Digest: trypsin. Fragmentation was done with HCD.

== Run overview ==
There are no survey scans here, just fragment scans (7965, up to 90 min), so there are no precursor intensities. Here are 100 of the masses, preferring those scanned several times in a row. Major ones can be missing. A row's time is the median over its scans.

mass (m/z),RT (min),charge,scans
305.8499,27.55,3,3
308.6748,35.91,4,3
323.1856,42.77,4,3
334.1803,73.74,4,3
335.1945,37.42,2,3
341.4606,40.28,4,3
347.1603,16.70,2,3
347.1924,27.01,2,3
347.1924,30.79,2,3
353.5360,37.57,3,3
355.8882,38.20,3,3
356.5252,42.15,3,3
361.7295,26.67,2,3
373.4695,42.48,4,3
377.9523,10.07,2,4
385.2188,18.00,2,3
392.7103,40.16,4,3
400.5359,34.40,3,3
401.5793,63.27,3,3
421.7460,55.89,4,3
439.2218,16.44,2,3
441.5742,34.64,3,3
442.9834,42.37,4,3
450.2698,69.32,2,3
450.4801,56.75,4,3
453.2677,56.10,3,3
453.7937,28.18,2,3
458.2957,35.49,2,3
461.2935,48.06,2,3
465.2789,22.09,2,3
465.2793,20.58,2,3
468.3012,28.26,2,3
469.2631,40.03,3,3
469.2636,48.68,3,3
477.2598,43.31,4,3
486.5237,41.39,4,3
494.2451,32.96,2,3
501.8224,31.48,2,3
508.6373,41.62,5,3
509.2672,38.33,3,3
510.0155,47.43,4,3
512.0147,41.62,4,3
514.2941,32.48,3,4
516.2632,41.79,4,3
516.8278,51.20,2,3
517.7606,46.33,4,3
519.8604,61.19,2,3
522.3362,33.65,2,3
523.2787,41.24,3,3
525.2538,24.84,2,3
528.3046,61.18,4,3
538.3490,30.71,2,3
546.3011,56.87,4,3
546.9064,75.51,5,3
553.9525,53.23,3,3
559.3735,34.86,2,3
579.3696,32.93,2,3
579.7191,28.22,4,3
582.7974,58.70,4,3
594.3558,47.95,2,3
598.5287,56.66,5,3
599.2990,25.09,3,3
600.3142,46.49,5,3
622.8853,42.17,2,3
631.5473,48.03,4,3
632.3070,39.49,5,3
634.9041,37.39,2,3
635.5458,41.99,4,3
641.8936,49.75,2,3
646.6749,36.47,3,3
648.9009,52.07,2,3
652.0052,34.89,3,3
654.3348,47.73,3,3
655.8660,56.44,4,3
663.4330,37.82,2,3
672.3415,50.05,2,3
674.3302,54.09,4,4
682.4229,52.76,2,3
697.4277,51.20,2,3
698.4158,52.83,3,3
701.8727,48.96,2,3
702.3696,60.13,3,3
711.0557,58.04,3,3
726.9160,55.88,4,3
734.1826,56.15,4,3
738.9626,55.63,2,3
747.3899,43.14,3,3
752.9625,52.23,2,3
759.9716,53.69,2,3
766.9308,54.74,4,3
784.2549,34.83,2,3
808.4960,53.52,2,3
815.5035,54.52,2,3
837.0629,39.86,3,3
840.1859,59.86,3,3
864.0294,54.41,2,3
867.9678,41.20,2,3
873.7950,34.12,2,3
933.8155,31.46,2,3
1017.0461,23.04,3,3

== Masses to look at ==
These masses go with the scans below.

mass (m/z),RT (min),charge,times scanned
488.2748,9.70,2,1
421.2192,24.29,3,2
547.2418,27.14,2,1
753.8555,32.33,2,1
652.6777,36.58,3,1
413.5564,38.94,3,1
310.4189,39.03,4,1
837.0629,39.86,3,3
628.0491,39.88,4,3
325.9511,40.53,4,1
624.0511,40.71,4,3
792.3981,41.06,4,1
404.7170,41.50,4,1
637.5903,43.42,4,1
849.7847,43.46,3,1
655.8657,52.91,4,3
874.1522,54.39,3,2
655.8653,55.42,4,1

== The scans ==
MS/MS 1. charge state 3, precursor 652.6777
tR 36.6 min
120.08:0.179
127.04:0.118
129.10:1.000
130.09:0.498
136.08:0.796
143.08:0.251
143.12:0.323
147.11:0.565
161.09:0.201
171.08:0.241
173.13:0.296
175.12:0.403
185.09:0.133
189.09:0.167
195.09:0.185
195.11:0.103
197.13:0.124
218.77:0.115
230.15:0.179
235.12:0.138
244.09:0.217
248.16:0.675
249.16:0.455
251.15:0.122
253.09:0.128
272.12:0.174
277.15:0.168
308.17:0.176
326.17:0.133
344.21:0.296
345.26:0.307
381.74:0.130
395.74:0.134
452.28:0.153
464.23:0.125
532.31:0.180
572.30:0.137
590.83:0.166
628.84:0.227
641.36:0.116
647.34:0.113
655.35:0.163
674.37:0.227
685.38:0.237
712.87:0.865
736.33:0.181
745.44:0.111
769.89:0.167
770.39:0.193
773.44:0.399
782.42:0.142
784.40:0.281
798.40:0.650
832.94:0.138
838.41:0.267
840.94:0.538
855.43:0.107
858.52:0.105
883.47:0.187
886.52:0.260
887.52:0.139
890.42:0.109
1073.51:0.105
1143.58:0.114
Top hit: [Gln->pyro-Glu]-QRRGPLVIYNEDNGLTK - 0.99
Marked peaks: 147.11 = y1, 248.16 = y2, 532.31 = y5, 647.34 = y6, 890.42 = y8, 395.74 = b7++, 452.28 = b8++, 590.83 = b10++, 655.35 = b11++, 712.87 = b12++, 769.89 = b13++, 798.40 = b14++, 129.10 = y1-H2O, 130.09 = y1-NH3, 230.15 = y2-H2O, 464.23 = b4-NH3, 674.37 = b6-NH3, 773.44 = b7-NH3, 886.52 = b8-NH3, 244.09 = internal-NE, 249.16 = internal-IY-CO, 277.15 = internal-IY, 136.08 = Imm-Y, 770.39 = b13++ 13C

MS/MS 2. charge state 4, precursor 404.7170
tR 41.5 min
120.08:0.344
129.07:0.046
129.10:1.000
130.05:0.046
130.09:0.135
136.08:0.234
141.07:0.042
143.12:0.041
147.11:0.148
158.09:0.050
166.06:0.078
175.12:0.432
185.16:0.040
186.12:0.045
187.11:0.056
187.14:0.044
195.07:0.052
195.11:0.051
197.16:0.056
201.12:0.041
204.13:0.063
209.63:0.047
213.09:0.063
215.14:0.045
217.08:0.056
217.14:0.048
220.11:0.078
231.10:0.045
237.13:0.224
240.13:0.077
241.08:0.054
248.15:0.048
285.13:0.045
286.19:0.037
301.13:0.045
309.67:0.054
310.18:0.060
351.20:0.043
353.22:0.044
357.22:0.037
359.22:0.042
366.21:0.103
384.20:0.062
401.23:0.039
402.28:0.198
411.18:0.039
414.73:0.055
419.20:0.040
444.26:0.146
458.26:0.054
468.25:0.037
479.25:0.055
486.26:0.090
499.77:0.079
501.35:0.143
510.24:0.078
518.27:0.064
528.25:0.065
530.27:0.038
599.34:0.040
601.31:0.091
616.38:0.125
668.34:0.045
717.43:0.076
Top hit: VHFGSLEETDVVKR - 0.99
Marked peaks: 175.12 = y1, 402.28 = y3, 501.35 = y4, 616.38 = y5, 717.43 = y6, 359.22 = y6++, 237.13 = b2, 384.20 = b3, 528.25 = b5, 158.09 = y1-NH3, 286.19 = y2-NH3, 599.34 = y5-NH3, 414.73 = y7-H2O++, 479.25 = y8-H2O++, 510.24 = b5-H2O, 120.08 = Imm-F

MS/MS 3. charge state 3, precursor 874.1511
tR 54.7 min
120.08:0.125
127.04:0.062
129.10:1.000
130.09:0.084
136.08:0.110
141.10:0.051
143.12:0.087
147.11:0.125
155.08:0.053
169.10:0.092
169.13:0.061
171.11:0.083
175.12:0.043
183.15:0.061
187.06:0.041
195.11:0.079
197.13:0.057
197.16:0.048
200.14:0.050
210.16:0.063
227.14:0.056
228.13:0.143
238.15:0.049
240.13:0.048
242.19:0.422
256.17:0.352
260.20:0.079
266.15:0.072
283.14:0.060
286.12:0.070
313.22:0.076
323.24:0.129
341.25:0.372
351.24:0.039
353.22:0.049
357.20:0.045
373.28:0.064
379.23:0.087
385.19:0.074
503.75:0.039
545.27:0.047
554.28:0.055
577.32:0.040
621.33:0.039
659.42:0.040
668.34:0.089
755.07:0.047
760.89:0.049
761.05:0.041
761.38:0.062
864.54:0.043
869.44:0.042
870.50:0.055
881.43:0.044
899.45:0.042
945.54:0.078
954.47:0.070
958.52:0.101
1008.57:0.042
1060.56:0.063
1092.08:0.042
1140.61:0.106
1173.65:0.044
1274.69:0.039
Top hit: LKVPPAINQFTHTLDANTSAQLLK - 0.90
Marked peaks: 147.11 = y1, 260.20 = y2, 373.28 = y3, 945.54 = y9, 1060.56 = y10, 1173.65 = y11, 1274.69 = y12, 1092.08 = y20++, 1140.61 = y21++, 242.19 = b2, 341.25 = b3, 129.10 = y1-H2O, 130.09 = y1-NH3, 323.24 = b3-H2O, 351.24 = b7-H2O++, 266.15 = internal-PPA, 379.23 = internal-PPAI, 621.33 = internal-PPAINQ, 120.08 = Imm-F

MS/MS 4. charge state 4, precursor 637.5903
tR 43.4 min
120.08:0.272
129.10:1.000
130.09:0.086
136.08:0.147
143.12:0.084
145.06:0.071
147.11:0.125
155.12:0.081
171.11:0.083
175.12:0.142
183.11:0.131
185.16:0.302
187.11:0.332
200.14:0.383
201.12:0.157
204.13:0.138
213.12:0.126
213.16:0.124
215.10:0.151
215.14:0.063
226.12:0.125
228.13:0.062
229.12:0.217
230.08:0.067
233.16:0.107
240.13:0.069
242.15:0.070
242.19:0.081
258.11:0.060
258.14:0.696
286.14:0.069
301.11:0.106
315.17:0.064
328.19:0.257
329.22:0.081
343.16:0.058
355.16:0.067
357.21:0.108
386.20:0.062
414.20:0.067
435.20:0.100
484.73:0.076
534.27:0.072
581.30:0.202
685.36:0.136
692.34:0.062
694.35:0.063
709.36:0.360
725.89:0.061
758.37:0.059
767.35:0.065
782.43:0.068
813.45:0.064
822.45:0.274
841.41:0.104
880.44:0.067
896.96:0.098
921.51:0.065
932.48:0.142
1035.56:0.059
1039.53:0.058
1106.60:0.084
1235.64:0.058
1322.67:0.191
Top hit: SGLVLDVAGGDLKSEANVIQYDRK - 0.99
Marked peaks: 147.11 = y1, 581.30 = y4, 709.36 = y5, 822.45 = y6, 921.51 = y7, 1035.56 = y8, 1106.60 = y9, 1235.64 = y10, 1322.67 = y11, 725.89 = y12++, 782.43 = y13++, 896.96 = y16++, 932.48 = y17++, 1039.53 = y19++, 145.06 = b2, 258.14 = b3, 357.21 = b4, 129.10 = y1-H2O, 130.09 = y1-NH3, 692.34 = y5-NH3, 240.13 = b3-H2O, 228.13 = internal-VAG, 230.08 = internal-GGD, 286.14 = internal-DVA, 301.11 = internal-AGGD, 328.19 = internal-VLD, 343.16 = internal-DVAG, 414.20 = internal-EANV, 435.20 = internal-YDR, 136.08 = Imm-Y

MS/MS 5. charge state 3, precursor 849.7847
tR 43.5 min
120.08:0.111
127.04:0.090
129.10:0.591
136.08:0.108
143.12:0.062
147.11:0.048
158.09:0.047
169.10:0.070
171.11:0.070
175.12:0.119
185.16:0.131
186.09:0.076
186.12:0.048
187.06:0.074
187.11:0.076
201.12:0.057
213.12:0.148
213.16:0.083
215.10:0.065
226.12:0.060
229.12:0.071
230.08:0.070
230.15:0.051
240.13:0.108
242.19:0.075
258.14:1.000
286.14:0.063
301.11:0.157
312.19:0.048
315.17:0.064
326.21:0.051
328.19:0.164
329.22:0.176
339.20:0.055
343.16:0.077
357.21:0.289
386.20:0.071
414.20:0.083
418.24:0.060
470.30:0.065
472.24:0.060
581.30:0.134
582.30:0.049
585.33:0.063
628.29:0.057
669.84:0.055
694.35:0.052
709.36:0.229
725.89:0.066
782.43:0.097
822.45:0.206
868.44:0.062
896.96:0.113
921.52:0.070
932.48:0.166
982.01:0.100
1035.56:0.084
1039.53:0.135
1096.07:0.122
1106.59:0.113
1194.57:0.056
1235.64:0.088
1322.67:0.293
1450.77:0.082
The same neutral mass as scan 4, at another charge and at about the same time. Recurring here: that scan's y9, y10, y11, y12++, y13++, y16++, y17++ and y19++.
Top hit: SGLVLDVAGGDLKSEANVIQYDRK - 0.99
Marked peaks: 147.11 = y1, 418.24 = y3, 581.30 = y4, 709.36 = y5, 822.45 = y6, 921.52 = y7, 1035.56 = y8, 1106.59 = y9, 1235.64 = y10, 1322.67 = y11, 1450.77 = y12, 725.89 = y12++, 782.43 = y13++, 896.96 = y16++, 932.48 = y17++, 982.01 = y18++, 1039.53 = y19++, 1096.07 = y20++, 258.14 = b3, 357.21 = b4, 470.30 = b5, 585.33 = b6, 129.10 = y1-H2O, 240.13 = b3-H2O, 339.20 = b4-H2O, 230.15 = a3, 329.22 = a4, 143.12 = internal-GL-CO, 158.09 = internal-AN-CO, 171.11 = internal-GL, 185.16 = internal-LV-CO, 186.09 = internal-AN, 187.11 = internal-DV-CO, 201.12 = internal-LD-CO, 213.16 = internal-LV, 215.10 = internal-DV, 229.12 = internal-LD, 230.08 = internal-GGD, 242.19 = internal-LK, 286.14 = internal-DVA, 301.11 = internal-AGGD, 328.19 = internal-VLD, 343.16 = internal-DVAG, 414.20 = internal-EANV, 136.08 = Imm-Y

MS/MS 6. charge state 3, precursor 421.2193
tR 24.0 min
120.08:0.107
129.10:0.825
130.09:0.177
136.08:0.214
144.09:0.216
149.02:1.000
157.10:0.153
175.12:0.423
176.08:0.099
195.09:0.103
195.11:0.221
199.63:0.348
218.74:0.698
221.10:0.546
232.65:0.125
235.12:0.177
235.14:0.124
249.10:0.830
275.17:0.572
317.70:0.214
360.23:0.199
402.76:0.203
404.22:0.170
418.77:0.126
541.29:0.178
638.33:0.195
Top hit: [Gln->pyro-Glu]-QHVYLPHTAGR - 0.98
Marked peaks: 175.12 = y1, 404.22 = y4, 541.29 = y5, 638.33 = y6, 249.10 = b2, 221.10 = a2, 136.08 = Imm-Y

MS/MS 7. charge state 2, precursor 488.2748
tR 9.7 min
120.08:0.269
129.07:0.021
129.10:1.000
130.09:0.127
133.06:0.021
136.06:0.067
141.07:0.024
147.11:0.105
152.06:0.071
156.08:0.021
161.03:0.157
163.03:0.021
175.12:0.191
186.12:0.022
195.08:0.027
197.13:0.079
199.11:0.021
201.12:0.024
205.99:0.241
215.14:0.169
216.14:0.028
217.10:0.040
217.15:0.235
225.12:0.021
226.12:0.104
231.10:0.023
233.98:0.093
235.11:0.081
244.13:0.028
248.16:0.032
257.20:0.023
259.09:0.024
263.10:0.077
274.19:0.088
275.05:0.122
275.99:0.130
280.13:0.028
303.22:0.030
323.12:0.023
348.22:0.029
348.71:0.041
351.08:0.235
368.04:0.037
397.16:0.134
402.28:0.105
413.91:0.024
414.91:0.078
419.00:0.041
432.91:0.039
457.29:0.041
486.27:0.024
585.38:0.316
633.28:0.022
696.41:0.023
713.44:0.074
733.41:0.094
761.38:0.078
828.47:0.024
Top hit: no reliable match

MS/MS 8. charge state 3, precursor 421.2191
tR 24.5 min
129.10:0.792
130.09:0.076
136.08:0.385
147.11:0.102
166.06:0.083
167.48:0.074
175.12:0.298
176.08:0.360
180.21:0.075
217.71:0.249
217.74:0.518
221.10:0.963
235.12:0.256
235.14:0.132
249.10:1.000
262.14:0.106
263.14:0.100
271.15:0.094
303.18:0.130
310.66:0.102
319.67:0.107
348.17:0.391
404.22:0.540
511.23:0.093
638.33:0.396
The same precursor as scan 6. Recurring here: that scan's b2, y1, y4 and y6.
Top hit: [Gln->pyro-Glu]-QHVYLPHTAGR - 0.99
Marked peaks: 175.12 = y1, 303.18 = y3, 404.22 = y4, 271.15 = y5++, 638.33 = y6, 319.67 = y6++, 249.10 = b2, 348.17 = b3, 511.23 = b4, 262.14 = y5-H2O++, 310.66 = y6-H2O++, 221.10 = a2, 235.12 = internal-PH, 235.14 = internal-VY-CO, 263.14 = internal-VY, 136.08 = Imm-Y

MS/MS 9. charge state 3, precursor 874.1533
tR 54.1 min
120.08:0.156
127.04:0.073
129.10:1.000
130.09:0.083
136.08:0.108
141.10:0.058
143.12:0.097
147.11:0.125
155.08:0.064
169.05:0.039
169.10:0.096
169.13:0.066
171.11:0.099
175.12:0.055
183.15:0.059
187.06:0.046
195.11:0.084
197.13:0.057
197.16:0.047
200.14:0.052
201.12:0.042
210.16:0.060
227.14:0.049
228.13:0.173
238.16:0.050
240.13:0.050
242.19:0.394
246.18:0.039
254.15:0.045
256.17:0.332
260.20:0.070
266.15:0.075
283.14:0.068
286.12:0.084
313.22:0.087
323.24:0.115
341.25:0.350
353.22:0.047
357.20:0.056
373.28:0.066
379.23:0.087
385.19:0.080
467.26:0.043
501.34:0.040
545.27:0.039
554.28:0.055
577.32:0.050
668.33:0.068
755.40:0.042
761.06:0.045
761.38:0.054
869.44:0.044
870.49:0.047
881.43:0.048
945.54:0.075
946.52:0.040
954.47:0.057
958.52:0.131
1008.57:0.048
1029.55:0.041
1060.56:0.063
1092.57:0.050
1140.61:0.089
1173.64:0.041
The same precursor as scan 3. Recurring here: that scan's b3, y1, y2, y3, y9, y10, y11 and y21++.
Top hit: LKVPPAINQFTHTLDANTSAQLLK - 0.90
Marked peaks: 147.11 = y1, 260.20 = y2, 373.28 = y3, 501.34 = y4, 945.54 = y9, 1060.56 = y10, 1173.64 = y11, 1140.61 = y21++, 242.19 = b2, 341.25 = b3, 129.10 = y1-H2O, 130.09 = y1-NH3, 323.24 = b3-H2O, 266.15 = internal-PPA, 379.23 = internal-PPAI, 120.08 = Imm-F

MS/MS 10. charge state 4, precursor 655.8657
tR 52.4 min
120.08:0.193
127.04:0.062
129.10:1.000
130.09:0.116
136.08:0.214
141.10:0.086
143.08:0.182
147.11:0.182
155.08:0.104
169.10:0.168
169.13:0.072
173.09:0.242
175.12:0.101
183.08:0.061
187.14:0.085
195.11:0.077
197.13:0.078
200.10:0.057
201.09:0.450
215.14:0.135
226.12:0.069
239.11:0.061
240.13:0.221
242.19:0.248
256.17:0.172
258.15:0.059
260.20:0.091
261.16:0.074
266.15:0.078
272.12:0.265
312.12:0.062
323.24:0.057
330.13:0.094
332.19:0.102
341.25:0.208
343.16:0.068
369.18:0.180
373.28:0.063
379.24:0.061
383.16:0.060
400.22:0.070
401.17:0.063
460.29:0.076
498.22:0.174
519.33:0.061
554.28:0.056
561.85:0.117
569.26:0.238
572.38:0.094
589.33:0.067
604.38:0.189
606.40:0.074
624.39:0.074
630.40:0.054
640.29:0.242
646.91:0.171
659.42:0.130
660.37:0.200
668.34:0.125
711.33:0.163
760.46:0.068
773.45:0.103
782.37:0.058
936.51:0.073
The same neutral mass as scan 3, at another charge, but 2 min earlier. Recurring here: scan 3's b2, b3, y1, y2 and y3.
Top hit: LKVPPAINQFTHTLDANTSAQLLK - 0.90
Marked peaks: 147.11 = y1, 260.20 = y2, 373.28 = y3, 187.14 = y3++, 760.46 = y7, 242.19 = b2, 341.25 = b3, 606.40 = b6, 129.10 = y1-H2O, 130.09 = y1-NH3, 323.24 = b3-H2O, 120.08 = Imm-F

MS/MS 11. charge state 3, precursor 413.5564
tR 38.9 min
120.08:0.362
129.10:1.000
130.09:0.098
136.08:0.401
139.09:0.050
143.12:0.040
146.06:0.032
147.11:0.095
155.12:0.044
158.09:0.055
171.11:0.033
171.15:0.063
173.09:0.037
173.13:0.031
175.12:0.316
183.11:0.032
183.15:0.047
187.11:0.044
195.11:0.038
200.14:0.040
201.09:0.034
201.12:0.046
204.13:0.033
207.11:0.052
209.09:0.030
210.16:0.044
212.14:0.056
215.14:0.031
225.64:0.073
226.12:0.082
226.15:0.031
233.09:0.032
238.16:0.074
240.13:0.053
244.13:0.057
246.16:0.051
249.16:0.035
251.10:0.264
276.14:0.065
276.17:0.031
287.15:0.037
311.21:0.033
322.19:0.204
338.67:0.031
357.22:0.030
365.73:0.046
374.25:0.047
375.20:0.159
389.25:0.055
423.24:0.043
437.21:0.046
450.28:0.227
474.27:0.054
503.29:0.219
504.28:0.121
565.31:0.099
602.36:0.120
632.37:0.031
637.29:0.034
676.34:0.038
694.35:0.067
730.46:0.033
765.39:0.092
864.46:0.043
Top hit: M[Oxidation]KVVAEDFRK - 0.99
Marked peaks: 147.11 = y1, 450.28 = y3, 225.64 = y3++, 565.31 = y4, 694.35 = y5, 765.39 = y6, 864.46 = y7, 276.14 = b2, 375.20 = b3, 474.27 = b4, 129.10 = y1-H2O, 130.09 = y1-NH3, 676.34 = y5-H2O, 338.67 = y5-H2O++, 212.14 = b2-CH4SO, 311.21 = b3-CH4SO, 120.08 = Imm-F

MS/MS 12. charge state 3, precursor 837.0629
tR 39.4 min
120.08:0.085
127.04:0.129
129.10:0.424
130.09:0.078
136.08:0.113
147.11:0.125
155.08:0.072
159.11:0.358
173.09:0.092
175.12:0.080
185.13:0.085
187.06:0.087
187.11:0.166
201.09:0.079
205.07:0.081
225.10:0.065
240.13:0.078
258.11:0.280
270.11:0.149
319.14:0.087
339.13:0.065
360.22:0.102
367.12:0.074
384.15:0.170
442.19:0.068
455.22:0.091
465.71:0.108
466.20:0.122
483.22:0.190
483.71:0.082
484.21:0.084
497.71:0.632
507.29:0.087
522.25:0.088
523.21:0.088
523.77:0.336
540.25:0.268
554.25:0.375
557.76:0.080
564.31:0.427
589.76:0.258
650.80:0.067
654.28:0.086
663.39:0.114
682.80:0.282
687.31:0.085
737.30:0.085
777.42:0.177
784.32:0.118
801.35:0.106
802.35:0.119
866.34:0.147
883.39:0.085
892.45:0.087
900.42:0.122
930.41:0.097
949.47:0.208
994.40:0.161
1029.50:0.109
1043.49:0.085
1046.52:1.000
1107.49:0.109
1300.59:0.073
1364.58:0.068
Top hit: SVEM[Oxidation]HHEQLAEGVPGDNVGFNVK - 0.98
Marked peaks: 147.11 = y1, 360.22 = y3, 507.29 = y4, 564.31 = y5, 663.39 = y6, 777.42 = y7, 892.45 = y8, 949.47 = y9, 1046.52 = y10, 523.77 = y10++, 187.11 = b2, 737.30 = b6, 866.34 = b7, 994.40 = b8, 497.71 = b8++, 1107.49 = b9, 554.25 = b9++, 589.76 = b10++, 654.28 = b11++, 1364.58 = b12, 682.80 = b12++, 129.10 = y1-H2O, 130.09 = y1-NH3, 1029.50 = y10-NH3, 802.35 = b7-CH4SO, 930.41 = b8-CH4SO, 1043.49 = b9-CH4SO, 1300.59 = b12-CH4SO, 159.11 = a2, 155.08 = internal-PG, 173.09 = internal-AE-CO, 185.13 = internal-LA, 201.09 = internal-AE, 258.11 = internal-EQ, 270.11 = internal-PGD, 319.14 = internal-GFN, 384.15 = internal-PGDN, 483.22 = internal-PGDNV, 120.08 = Imm-F

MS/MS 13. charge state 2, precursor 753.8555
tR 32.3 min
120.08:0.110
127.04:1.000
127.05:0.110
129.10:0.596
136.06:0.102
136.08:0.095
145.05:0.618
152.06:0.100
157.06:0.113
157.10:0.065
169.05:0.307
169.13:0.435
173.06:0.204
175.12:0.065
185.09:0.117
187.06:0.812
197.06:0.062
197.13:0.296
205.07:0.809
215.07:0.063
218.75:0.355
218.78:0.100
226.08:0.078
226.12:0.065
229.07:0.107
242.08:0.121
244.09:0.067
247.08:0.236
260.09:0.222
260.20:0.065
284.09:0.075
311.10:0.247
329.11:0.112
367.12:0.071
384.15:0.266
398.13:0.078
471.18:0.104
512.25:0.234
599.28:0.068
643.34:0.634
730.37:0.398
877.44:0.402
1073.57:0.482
Top hit: GDSSSPVFSPNGDKL - 0.99
Marked peaks: 260.20 = y2, 643.34 = y6, 730.37 = y7, 877.44 = y8, 1073.57 = y10, 173.06 = b2, 260.09 = b3, 242.08 = b3-H2O, 329.11 = b4-H2O, 384.15 = internal-PNGD, 512.25 = internal-PNGDK, 120.08 = Imm-F

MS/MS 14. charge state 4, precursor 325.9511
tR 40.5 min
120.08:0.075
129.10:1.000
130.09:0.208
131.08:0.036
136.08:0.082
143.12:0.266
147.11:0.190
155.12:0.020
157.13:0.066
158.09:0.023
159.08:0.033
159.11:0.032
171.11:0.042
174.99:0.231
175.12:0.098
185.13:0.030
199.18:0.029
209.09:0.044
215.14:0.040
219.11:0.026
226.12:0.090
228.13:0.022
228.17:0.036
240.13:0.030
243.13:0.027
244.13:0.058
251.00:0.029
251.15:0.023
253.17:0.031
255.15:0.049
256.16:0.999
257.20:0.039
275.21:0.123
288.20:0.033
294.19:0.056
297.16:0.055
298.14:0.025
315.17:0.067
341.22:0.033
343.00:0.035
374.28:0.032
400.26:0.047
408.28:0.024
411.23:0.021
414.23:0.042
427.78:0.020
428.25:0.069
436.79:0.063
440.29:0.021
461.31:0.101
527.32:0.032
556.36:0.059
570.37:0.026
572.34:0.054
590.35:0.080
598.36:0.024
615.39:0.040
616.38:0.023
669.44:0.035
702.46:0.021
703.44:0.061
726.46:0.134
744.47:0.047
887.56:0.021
Top hit: AVDKAILESVKK - 0.99
Marked peaks: 147.11 = y1, 275.21 = y2, 374.28 = y3, 461.31 = y4, 590.35 = y5, 703.44 = y6, 887.56 = y8, 171.11 = b2, 414.23 = b4, 129.10 = y1-H2O, 130.09 = y1-NH3, 257.20 = y2-H2O, 572.34 = y5-H2O, 143.12 = a2, 315.17 = internal-DKA, 428.25 = internal-DKAI

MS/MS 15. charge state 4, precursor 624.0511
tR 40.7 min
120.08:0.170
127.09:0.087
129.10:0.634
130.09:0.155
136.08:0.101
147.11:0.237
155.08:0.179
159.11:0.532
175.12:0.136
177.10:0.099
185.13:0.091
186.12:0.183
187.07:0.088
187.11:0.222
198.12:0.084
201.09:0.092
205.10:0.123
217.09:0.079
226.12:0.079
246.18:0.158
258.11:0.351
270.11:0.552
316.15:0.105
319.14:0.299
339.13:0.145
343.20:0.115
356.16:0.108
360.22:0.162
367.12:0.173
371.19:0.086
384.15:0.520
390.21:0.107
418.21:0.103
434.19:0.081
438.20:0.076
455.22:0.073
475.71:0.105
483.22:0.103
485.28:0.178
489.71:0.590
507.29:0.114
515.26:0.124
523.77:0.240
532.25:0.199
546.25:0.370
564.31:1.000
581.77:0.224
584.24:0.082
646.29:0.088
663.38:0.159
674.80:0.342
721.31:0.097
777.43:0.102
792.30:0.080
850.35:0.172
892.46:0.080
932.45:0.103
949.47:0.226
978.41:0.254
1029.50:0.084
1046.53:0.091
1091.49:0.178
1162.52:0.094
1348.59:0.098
Compared with scan 12, the neutral mass is about 15.99 Da lighter. Recurring here: scan 12's y3, y4, y5, y6, y8, y9, y10 and y10++. Moved by the same mass, divided by the ion's charge: that scan's b6 to 721.31, b7 to 850.35, b8 to 978.41, b8++ to 489.71, b9 to 1091.49.
Top hit: SVEMHHEQLAEGVPGDNVGFNVK - 0.99
Marked peaks: 147.11 = y1, 246.18 = y2, 360.22 = y3, 507.29 = y4, 564.31 = y5, 663.38 = y6, 892.46 = y8, 949.47 = y9, 1046.53 = y10, 523.77 = y10++, 187.11 = b2, 316.15 = b3, 584.24 = b5, 721.31 = b6, 850.35 = b7, 978.41 = b8, 489.71 = b8++, 1091.49 = b9, 546.25 = b9++, 581.77 = b10++, 646.29 = b11++, 1348.59 = b12, 674.80 = b12++, 129.10 = y1-H2O, 130.09 = y1-NH3, 343.20 = y3-NH3, 932.45 = y9-NH3, 1029.50 = y10-NH3, 515.26 = y10-NH3++, 159.11 = a2, 127.09 = internal-PG-CO, 155.08 = internal-PG, 177.10 = internal-GF-CO, 185.13 = internal-LA, 187.07 = internal-EG, 201.09 = internal-AE, 205.10 = internal-GF, 258.11 = internal-EQ, 270.11 = internal-PGD, 319.14 = internal-GFN, 371.19 = internal-EQL, 384.15 = internal-PGDN, 418.21 = internal-NVGF, 483.22 = internal-PGDNV, 120.08 = Imm-F

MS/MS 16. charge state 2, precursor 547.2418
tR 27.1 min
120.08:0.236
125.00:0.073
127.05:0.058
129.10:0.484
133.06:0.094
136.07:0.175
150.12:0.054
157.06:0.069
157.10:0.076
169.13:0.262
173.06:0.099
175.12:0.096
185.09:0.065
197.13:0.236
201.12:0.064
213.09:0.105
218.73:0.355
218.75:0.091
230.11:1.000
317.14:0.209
Relative to scan 13, the neutral mass is about 413.23 Da lighter. The peaks in common include scan 13's b2. Moved by the same mass: that scan's y6 to 230.11 (y2 here), y7 to 317.14 (y3 here).
Top hit: GDSSSPVFSPN - 0.75; else none of these - 0.25
Marked peaks: 133.06 = y1, 230.11 = y2, 317.14 = y3, 173.06 = b2, 213.09 = y2-NH3, 157.10 = internal-SP-CO, 169.13 = internal-PV-CO, 185.09 = internal-SP, 197.13 = internal-PV, 120.08 = Imm-F

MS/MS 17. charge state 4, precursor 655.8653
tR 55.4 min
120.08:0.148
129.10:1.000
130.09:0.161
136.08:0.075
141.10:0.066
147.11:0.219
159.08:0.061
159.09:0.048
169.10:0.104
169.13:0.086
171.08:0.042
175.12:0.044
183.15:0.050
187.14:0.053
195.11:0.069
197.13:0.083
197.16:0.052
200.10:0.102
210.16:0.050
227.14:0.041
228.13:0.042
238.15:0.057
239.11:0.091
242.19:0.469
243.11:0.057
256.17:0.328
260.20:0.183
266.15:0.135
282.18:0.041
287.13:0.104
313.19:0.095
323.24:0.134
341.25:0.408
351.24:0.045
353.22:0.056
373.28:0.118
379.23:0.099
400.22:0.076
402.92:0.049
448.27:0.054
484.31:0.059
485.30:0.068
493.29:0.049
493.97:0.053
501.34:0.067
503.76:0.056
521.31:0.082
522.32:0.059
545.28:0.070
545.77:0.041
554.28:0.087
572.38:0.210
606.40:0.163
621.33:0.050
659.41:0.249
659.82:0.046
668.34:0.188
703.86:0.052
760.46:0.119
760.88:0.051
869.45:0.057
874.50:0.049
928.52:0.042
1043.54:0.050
Same neutral mass as scan 3, at another charge. Shared peaks include that scan's b2, b3, y1, y2 and y3.
Top hit: LKVPPAINQFTHTLDANTSAQLLK - 0.99
Marked peaks: 147.11 = y1, 260.20 = y2, 373.28 = y3, 187.14 = y3++, 501.34 = y4, 572.38 = y5, 659.41 = y6, 760.46 = y7, 874.50 = y8, 242.19 = b2, 341.25 = b3, 606.40 = b6, 129.10 = y1-H2O, 130.09 = y1-NH3, 484.31 = y4-NH3, 323.24 = b3-H2O, 351.24 = b7-H2O++, 141.10 = internal-PA-CO, 159.08 = internal-SA, 169.10 = internal-PA, 169.13 = internal-VP-CO, 195.11 = internal-PP, 197.13 = internal-VP, 200.10 = internal-AQ, 228.13 = internal-IN, 239.11 = internal-TH, 243.11 = internal-NQ, 266.15 = internal-PPA, 282.18 = internal-PAI, 287.13 = internal-ANT, 313.19 = internal-AQL, 379.23 = internal-PPAI, 400.22 = internal-SAQL, 621.33 = internal-PPAINQ, 120.08 = Imm-F

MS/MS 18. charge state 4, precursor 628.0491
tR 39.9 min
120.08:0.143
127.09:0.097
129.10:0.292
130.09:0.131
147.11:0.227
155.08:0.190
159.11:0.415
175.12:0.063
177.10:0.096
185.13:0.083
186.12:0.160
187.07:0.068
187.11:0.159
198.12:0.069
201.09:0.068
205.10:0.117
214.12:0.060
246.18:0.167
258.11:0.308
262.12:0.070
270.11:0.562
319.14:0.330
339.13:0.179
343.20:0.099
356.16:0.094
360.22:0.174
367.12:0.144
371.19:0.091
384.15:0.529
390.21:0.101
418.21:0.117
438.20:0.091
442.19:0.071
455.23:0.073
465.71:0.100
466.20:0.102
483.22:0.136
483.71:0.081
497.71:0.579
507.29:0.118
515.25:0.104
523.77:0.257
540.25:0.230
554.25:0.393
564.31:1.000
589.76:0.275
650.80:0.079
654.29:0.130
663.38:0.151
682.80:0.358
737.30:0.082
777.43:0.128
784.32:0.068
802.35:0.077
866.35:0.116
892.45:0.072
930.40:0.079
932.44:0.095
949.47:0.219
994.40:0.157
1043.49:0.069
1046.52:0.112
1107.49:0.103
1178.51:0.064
The same neutral mass as scan 12, at another charge. Shared peaks include that scan's y4, y5, y6, y7, y8, y9, y10 and y10++.
Top hit: SVEM[Oxidation]HHEQLAEGVPGDNVGFNVK - 0.98
Marked peaks: 147.11 = y1, 246.18 = y2, 360.22 = y3, 507.29 = y4, 564.31 = y5, 663.38 = y6, 777.43 = y7, 892.45 = y8, 949.47 = y9, 1046.52 = y10, 523.77 = y10++, 187.11 = b2, 737.30 = b6, 866.35 = b7, 994.40 = b8, 497.71 = b8++, 1107.49 = b9, 554.25 = b9++, 589.76 = b10++, 654.29 = b11++, 682.80 = b12++, 129.10 = y1-H2O, 130.09 = y1-NH3, 343.20 = y3-NH3, 932.44 = y9-NH3, 515.25 = y10-NH3++, 802.35 = b7-CH4SO, 930.40 = b8-CH4SO, 1043.49 = b9-CH4SO, 159.11 = a2, 127.09 = internal-PG-CO, 155.08 = internal-PG, 177.10 = internal-GF-CO, 185.13 = internal-LA, 186.12 = internal-NV-CO, 187.07 = internal-EG, 201.09 = internal-AE, 205.10 = internal-GF, 214.12 = internal-NV, 258.11 = internal-EQ, 262.12 = internal-FN, 270.11 = internal-PGD, 319.14 = internal-GFN, 371.19 = internal-EQL, 384.15 = internal-PGDN, 418.21 = internal-NVGF, 483.22 = internal-PGDNV, 120.08 = Imm-F

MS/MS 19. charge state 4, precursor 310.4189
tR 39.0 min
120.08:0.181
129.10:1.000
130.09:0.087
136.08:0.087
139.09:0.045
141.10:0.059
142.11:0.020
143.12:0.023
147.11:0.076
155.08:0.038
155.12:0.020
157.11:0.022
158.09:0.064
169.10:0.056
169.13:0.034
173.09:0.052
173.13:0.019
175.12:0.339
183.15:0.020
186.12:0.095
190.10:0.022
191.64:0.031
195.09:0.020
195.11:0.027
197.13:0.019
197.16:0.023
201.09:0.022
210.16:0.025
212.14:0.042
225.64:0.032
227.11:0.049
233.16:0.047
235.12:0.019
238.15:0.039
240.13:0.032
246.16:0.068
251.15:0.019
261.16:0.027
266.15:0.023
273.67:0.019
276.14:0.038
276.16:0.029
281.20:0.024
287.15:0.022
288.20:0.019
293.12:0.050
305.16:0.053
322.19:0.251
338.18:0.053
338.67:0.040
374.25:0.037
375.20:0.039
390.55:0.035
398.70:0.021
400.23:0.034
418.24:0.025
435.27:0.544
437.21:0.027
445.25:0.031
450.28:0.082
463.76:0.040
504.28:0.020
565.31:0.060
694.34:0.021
The same neutral mass as scan 11, at another charge and at about the same time. Recurring here: that scan's b2, b3, y1, y3, y3++, y4 and y5.
Top hit: M[Oxidation]KVVAEDFRK - 0.90
Marked peaks: 147.11 = y1, 450.28 = y3, 225.64 = y3++, 565.31 = y4, 694.34 = y5, 276.14 = b2, 375.20 = b3, 129.10 = y1-H2O, 130.09 = y1-NH3, 338.67 = y5-H2O++, 212.14 = b2-CH4SO, 120.08 = Imm-F

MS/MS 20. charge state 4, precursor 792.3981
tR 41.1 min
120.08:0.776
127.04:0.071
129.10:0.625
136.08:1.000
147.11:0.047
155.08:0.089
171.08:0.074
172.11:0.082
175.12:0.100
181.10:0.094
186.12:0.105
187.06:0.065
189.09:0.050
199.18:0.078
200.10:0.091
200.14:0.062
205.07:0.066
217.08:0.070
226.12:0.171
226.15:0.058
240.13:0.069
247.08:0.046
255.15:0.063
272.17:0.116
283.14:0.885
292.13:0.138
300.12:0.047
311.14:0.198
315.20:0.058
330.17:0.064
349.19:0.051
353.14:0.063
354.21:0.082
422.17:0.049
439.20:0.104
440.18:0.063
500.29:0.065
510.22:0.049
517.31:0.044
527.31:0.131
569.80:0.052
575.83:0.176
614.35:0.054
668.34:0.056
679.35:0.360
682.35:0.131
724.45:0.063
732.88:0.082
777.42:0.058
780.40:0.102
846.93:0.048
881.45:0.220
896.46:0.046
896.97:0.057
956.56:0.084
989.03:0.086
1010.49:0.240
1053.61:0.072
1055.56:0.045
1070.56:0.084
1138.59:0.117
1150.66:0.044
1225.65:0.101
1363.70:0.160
Top hit: FYQASTSELYGKVVETPQKETTPFYPR - 0.99
Marked peaks: 175.12 = y1, 272.17 = y2, 679.35 = y5, 780.40 = y6, 881.45 = y7, 1010.49 = y8, 1138.59 = y9, 569.80 = y9++, 1363.70 = y11, 682.35 = y11++, 732.88 = y12++, 846.93 = y14++, 896.46 = y15++, 989.03 = y17++, 1070.56 = y18++, 311.14 = b2, 439.20 = b3, 255.15 = y2-NH3, 283.14 = a2, 171.08 = internal-ST-H2O, 172.11 = internal-QA-CO, 186.12 = internal-GK, 189.09 = internal-ST, 200.10 = internal-QA, 217.08 = internal-SE, 226.12 = internal-PQ, 292.13 = internal-YQ, 330.17 = internal-SEL, 349.19 = internal-YGK, 354.21 = internal-PQK, 120.08 = Imm-F, 136.08 = Imm-Y, 896.97 = y15++ 13C

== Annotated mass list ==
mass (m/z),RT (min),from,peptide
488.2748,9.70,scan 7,no label
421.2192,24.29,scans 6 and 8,[Gln->pyro-Glu]-QHVYLPHTAGR
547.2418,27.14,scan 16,GDSSSPVFSPN (uncertain)
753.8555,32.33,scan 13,GDSSSPVFSPNGDKL
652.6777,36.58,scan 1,[Gln->pyro-Glu]-QRRGPLVIYNEDNGLTK
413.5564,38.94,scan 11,M[Oxidation]KVVAEDFRK
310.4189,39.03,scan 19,M[Oxidation]KVVAEDFRK
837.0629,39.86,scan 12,SVEM[Oxidation]HHEQLAEGVPGDNVGFNVK
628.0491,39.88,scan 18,SVEM[Oxidation]HHEQLAEGVPGDNVGFNVK
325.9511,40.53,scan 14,AVDKAILESVKK
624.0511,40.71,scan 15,SVEMHHEQLAEGVPGDNVGFNVK
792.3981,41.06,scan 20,FYQASTSELYGKVVETPQKETTPFYPR
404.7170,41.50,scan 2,VHFGSLEETDVVKR
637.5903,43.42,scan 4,SGLVLDVAGGDLKSEANVIQYDRK
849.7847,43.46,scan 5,SGLVLDVAGGDLKSEANVIQYDRK
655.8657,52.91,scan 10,LKVPPAINQFTHTLDANTSAQLLK
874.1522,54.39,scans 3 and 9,LKVPPAINQFTHTLDANTSAQLLK
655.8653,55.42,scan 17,LKVPPAINQFTHTLDANTSAQLLK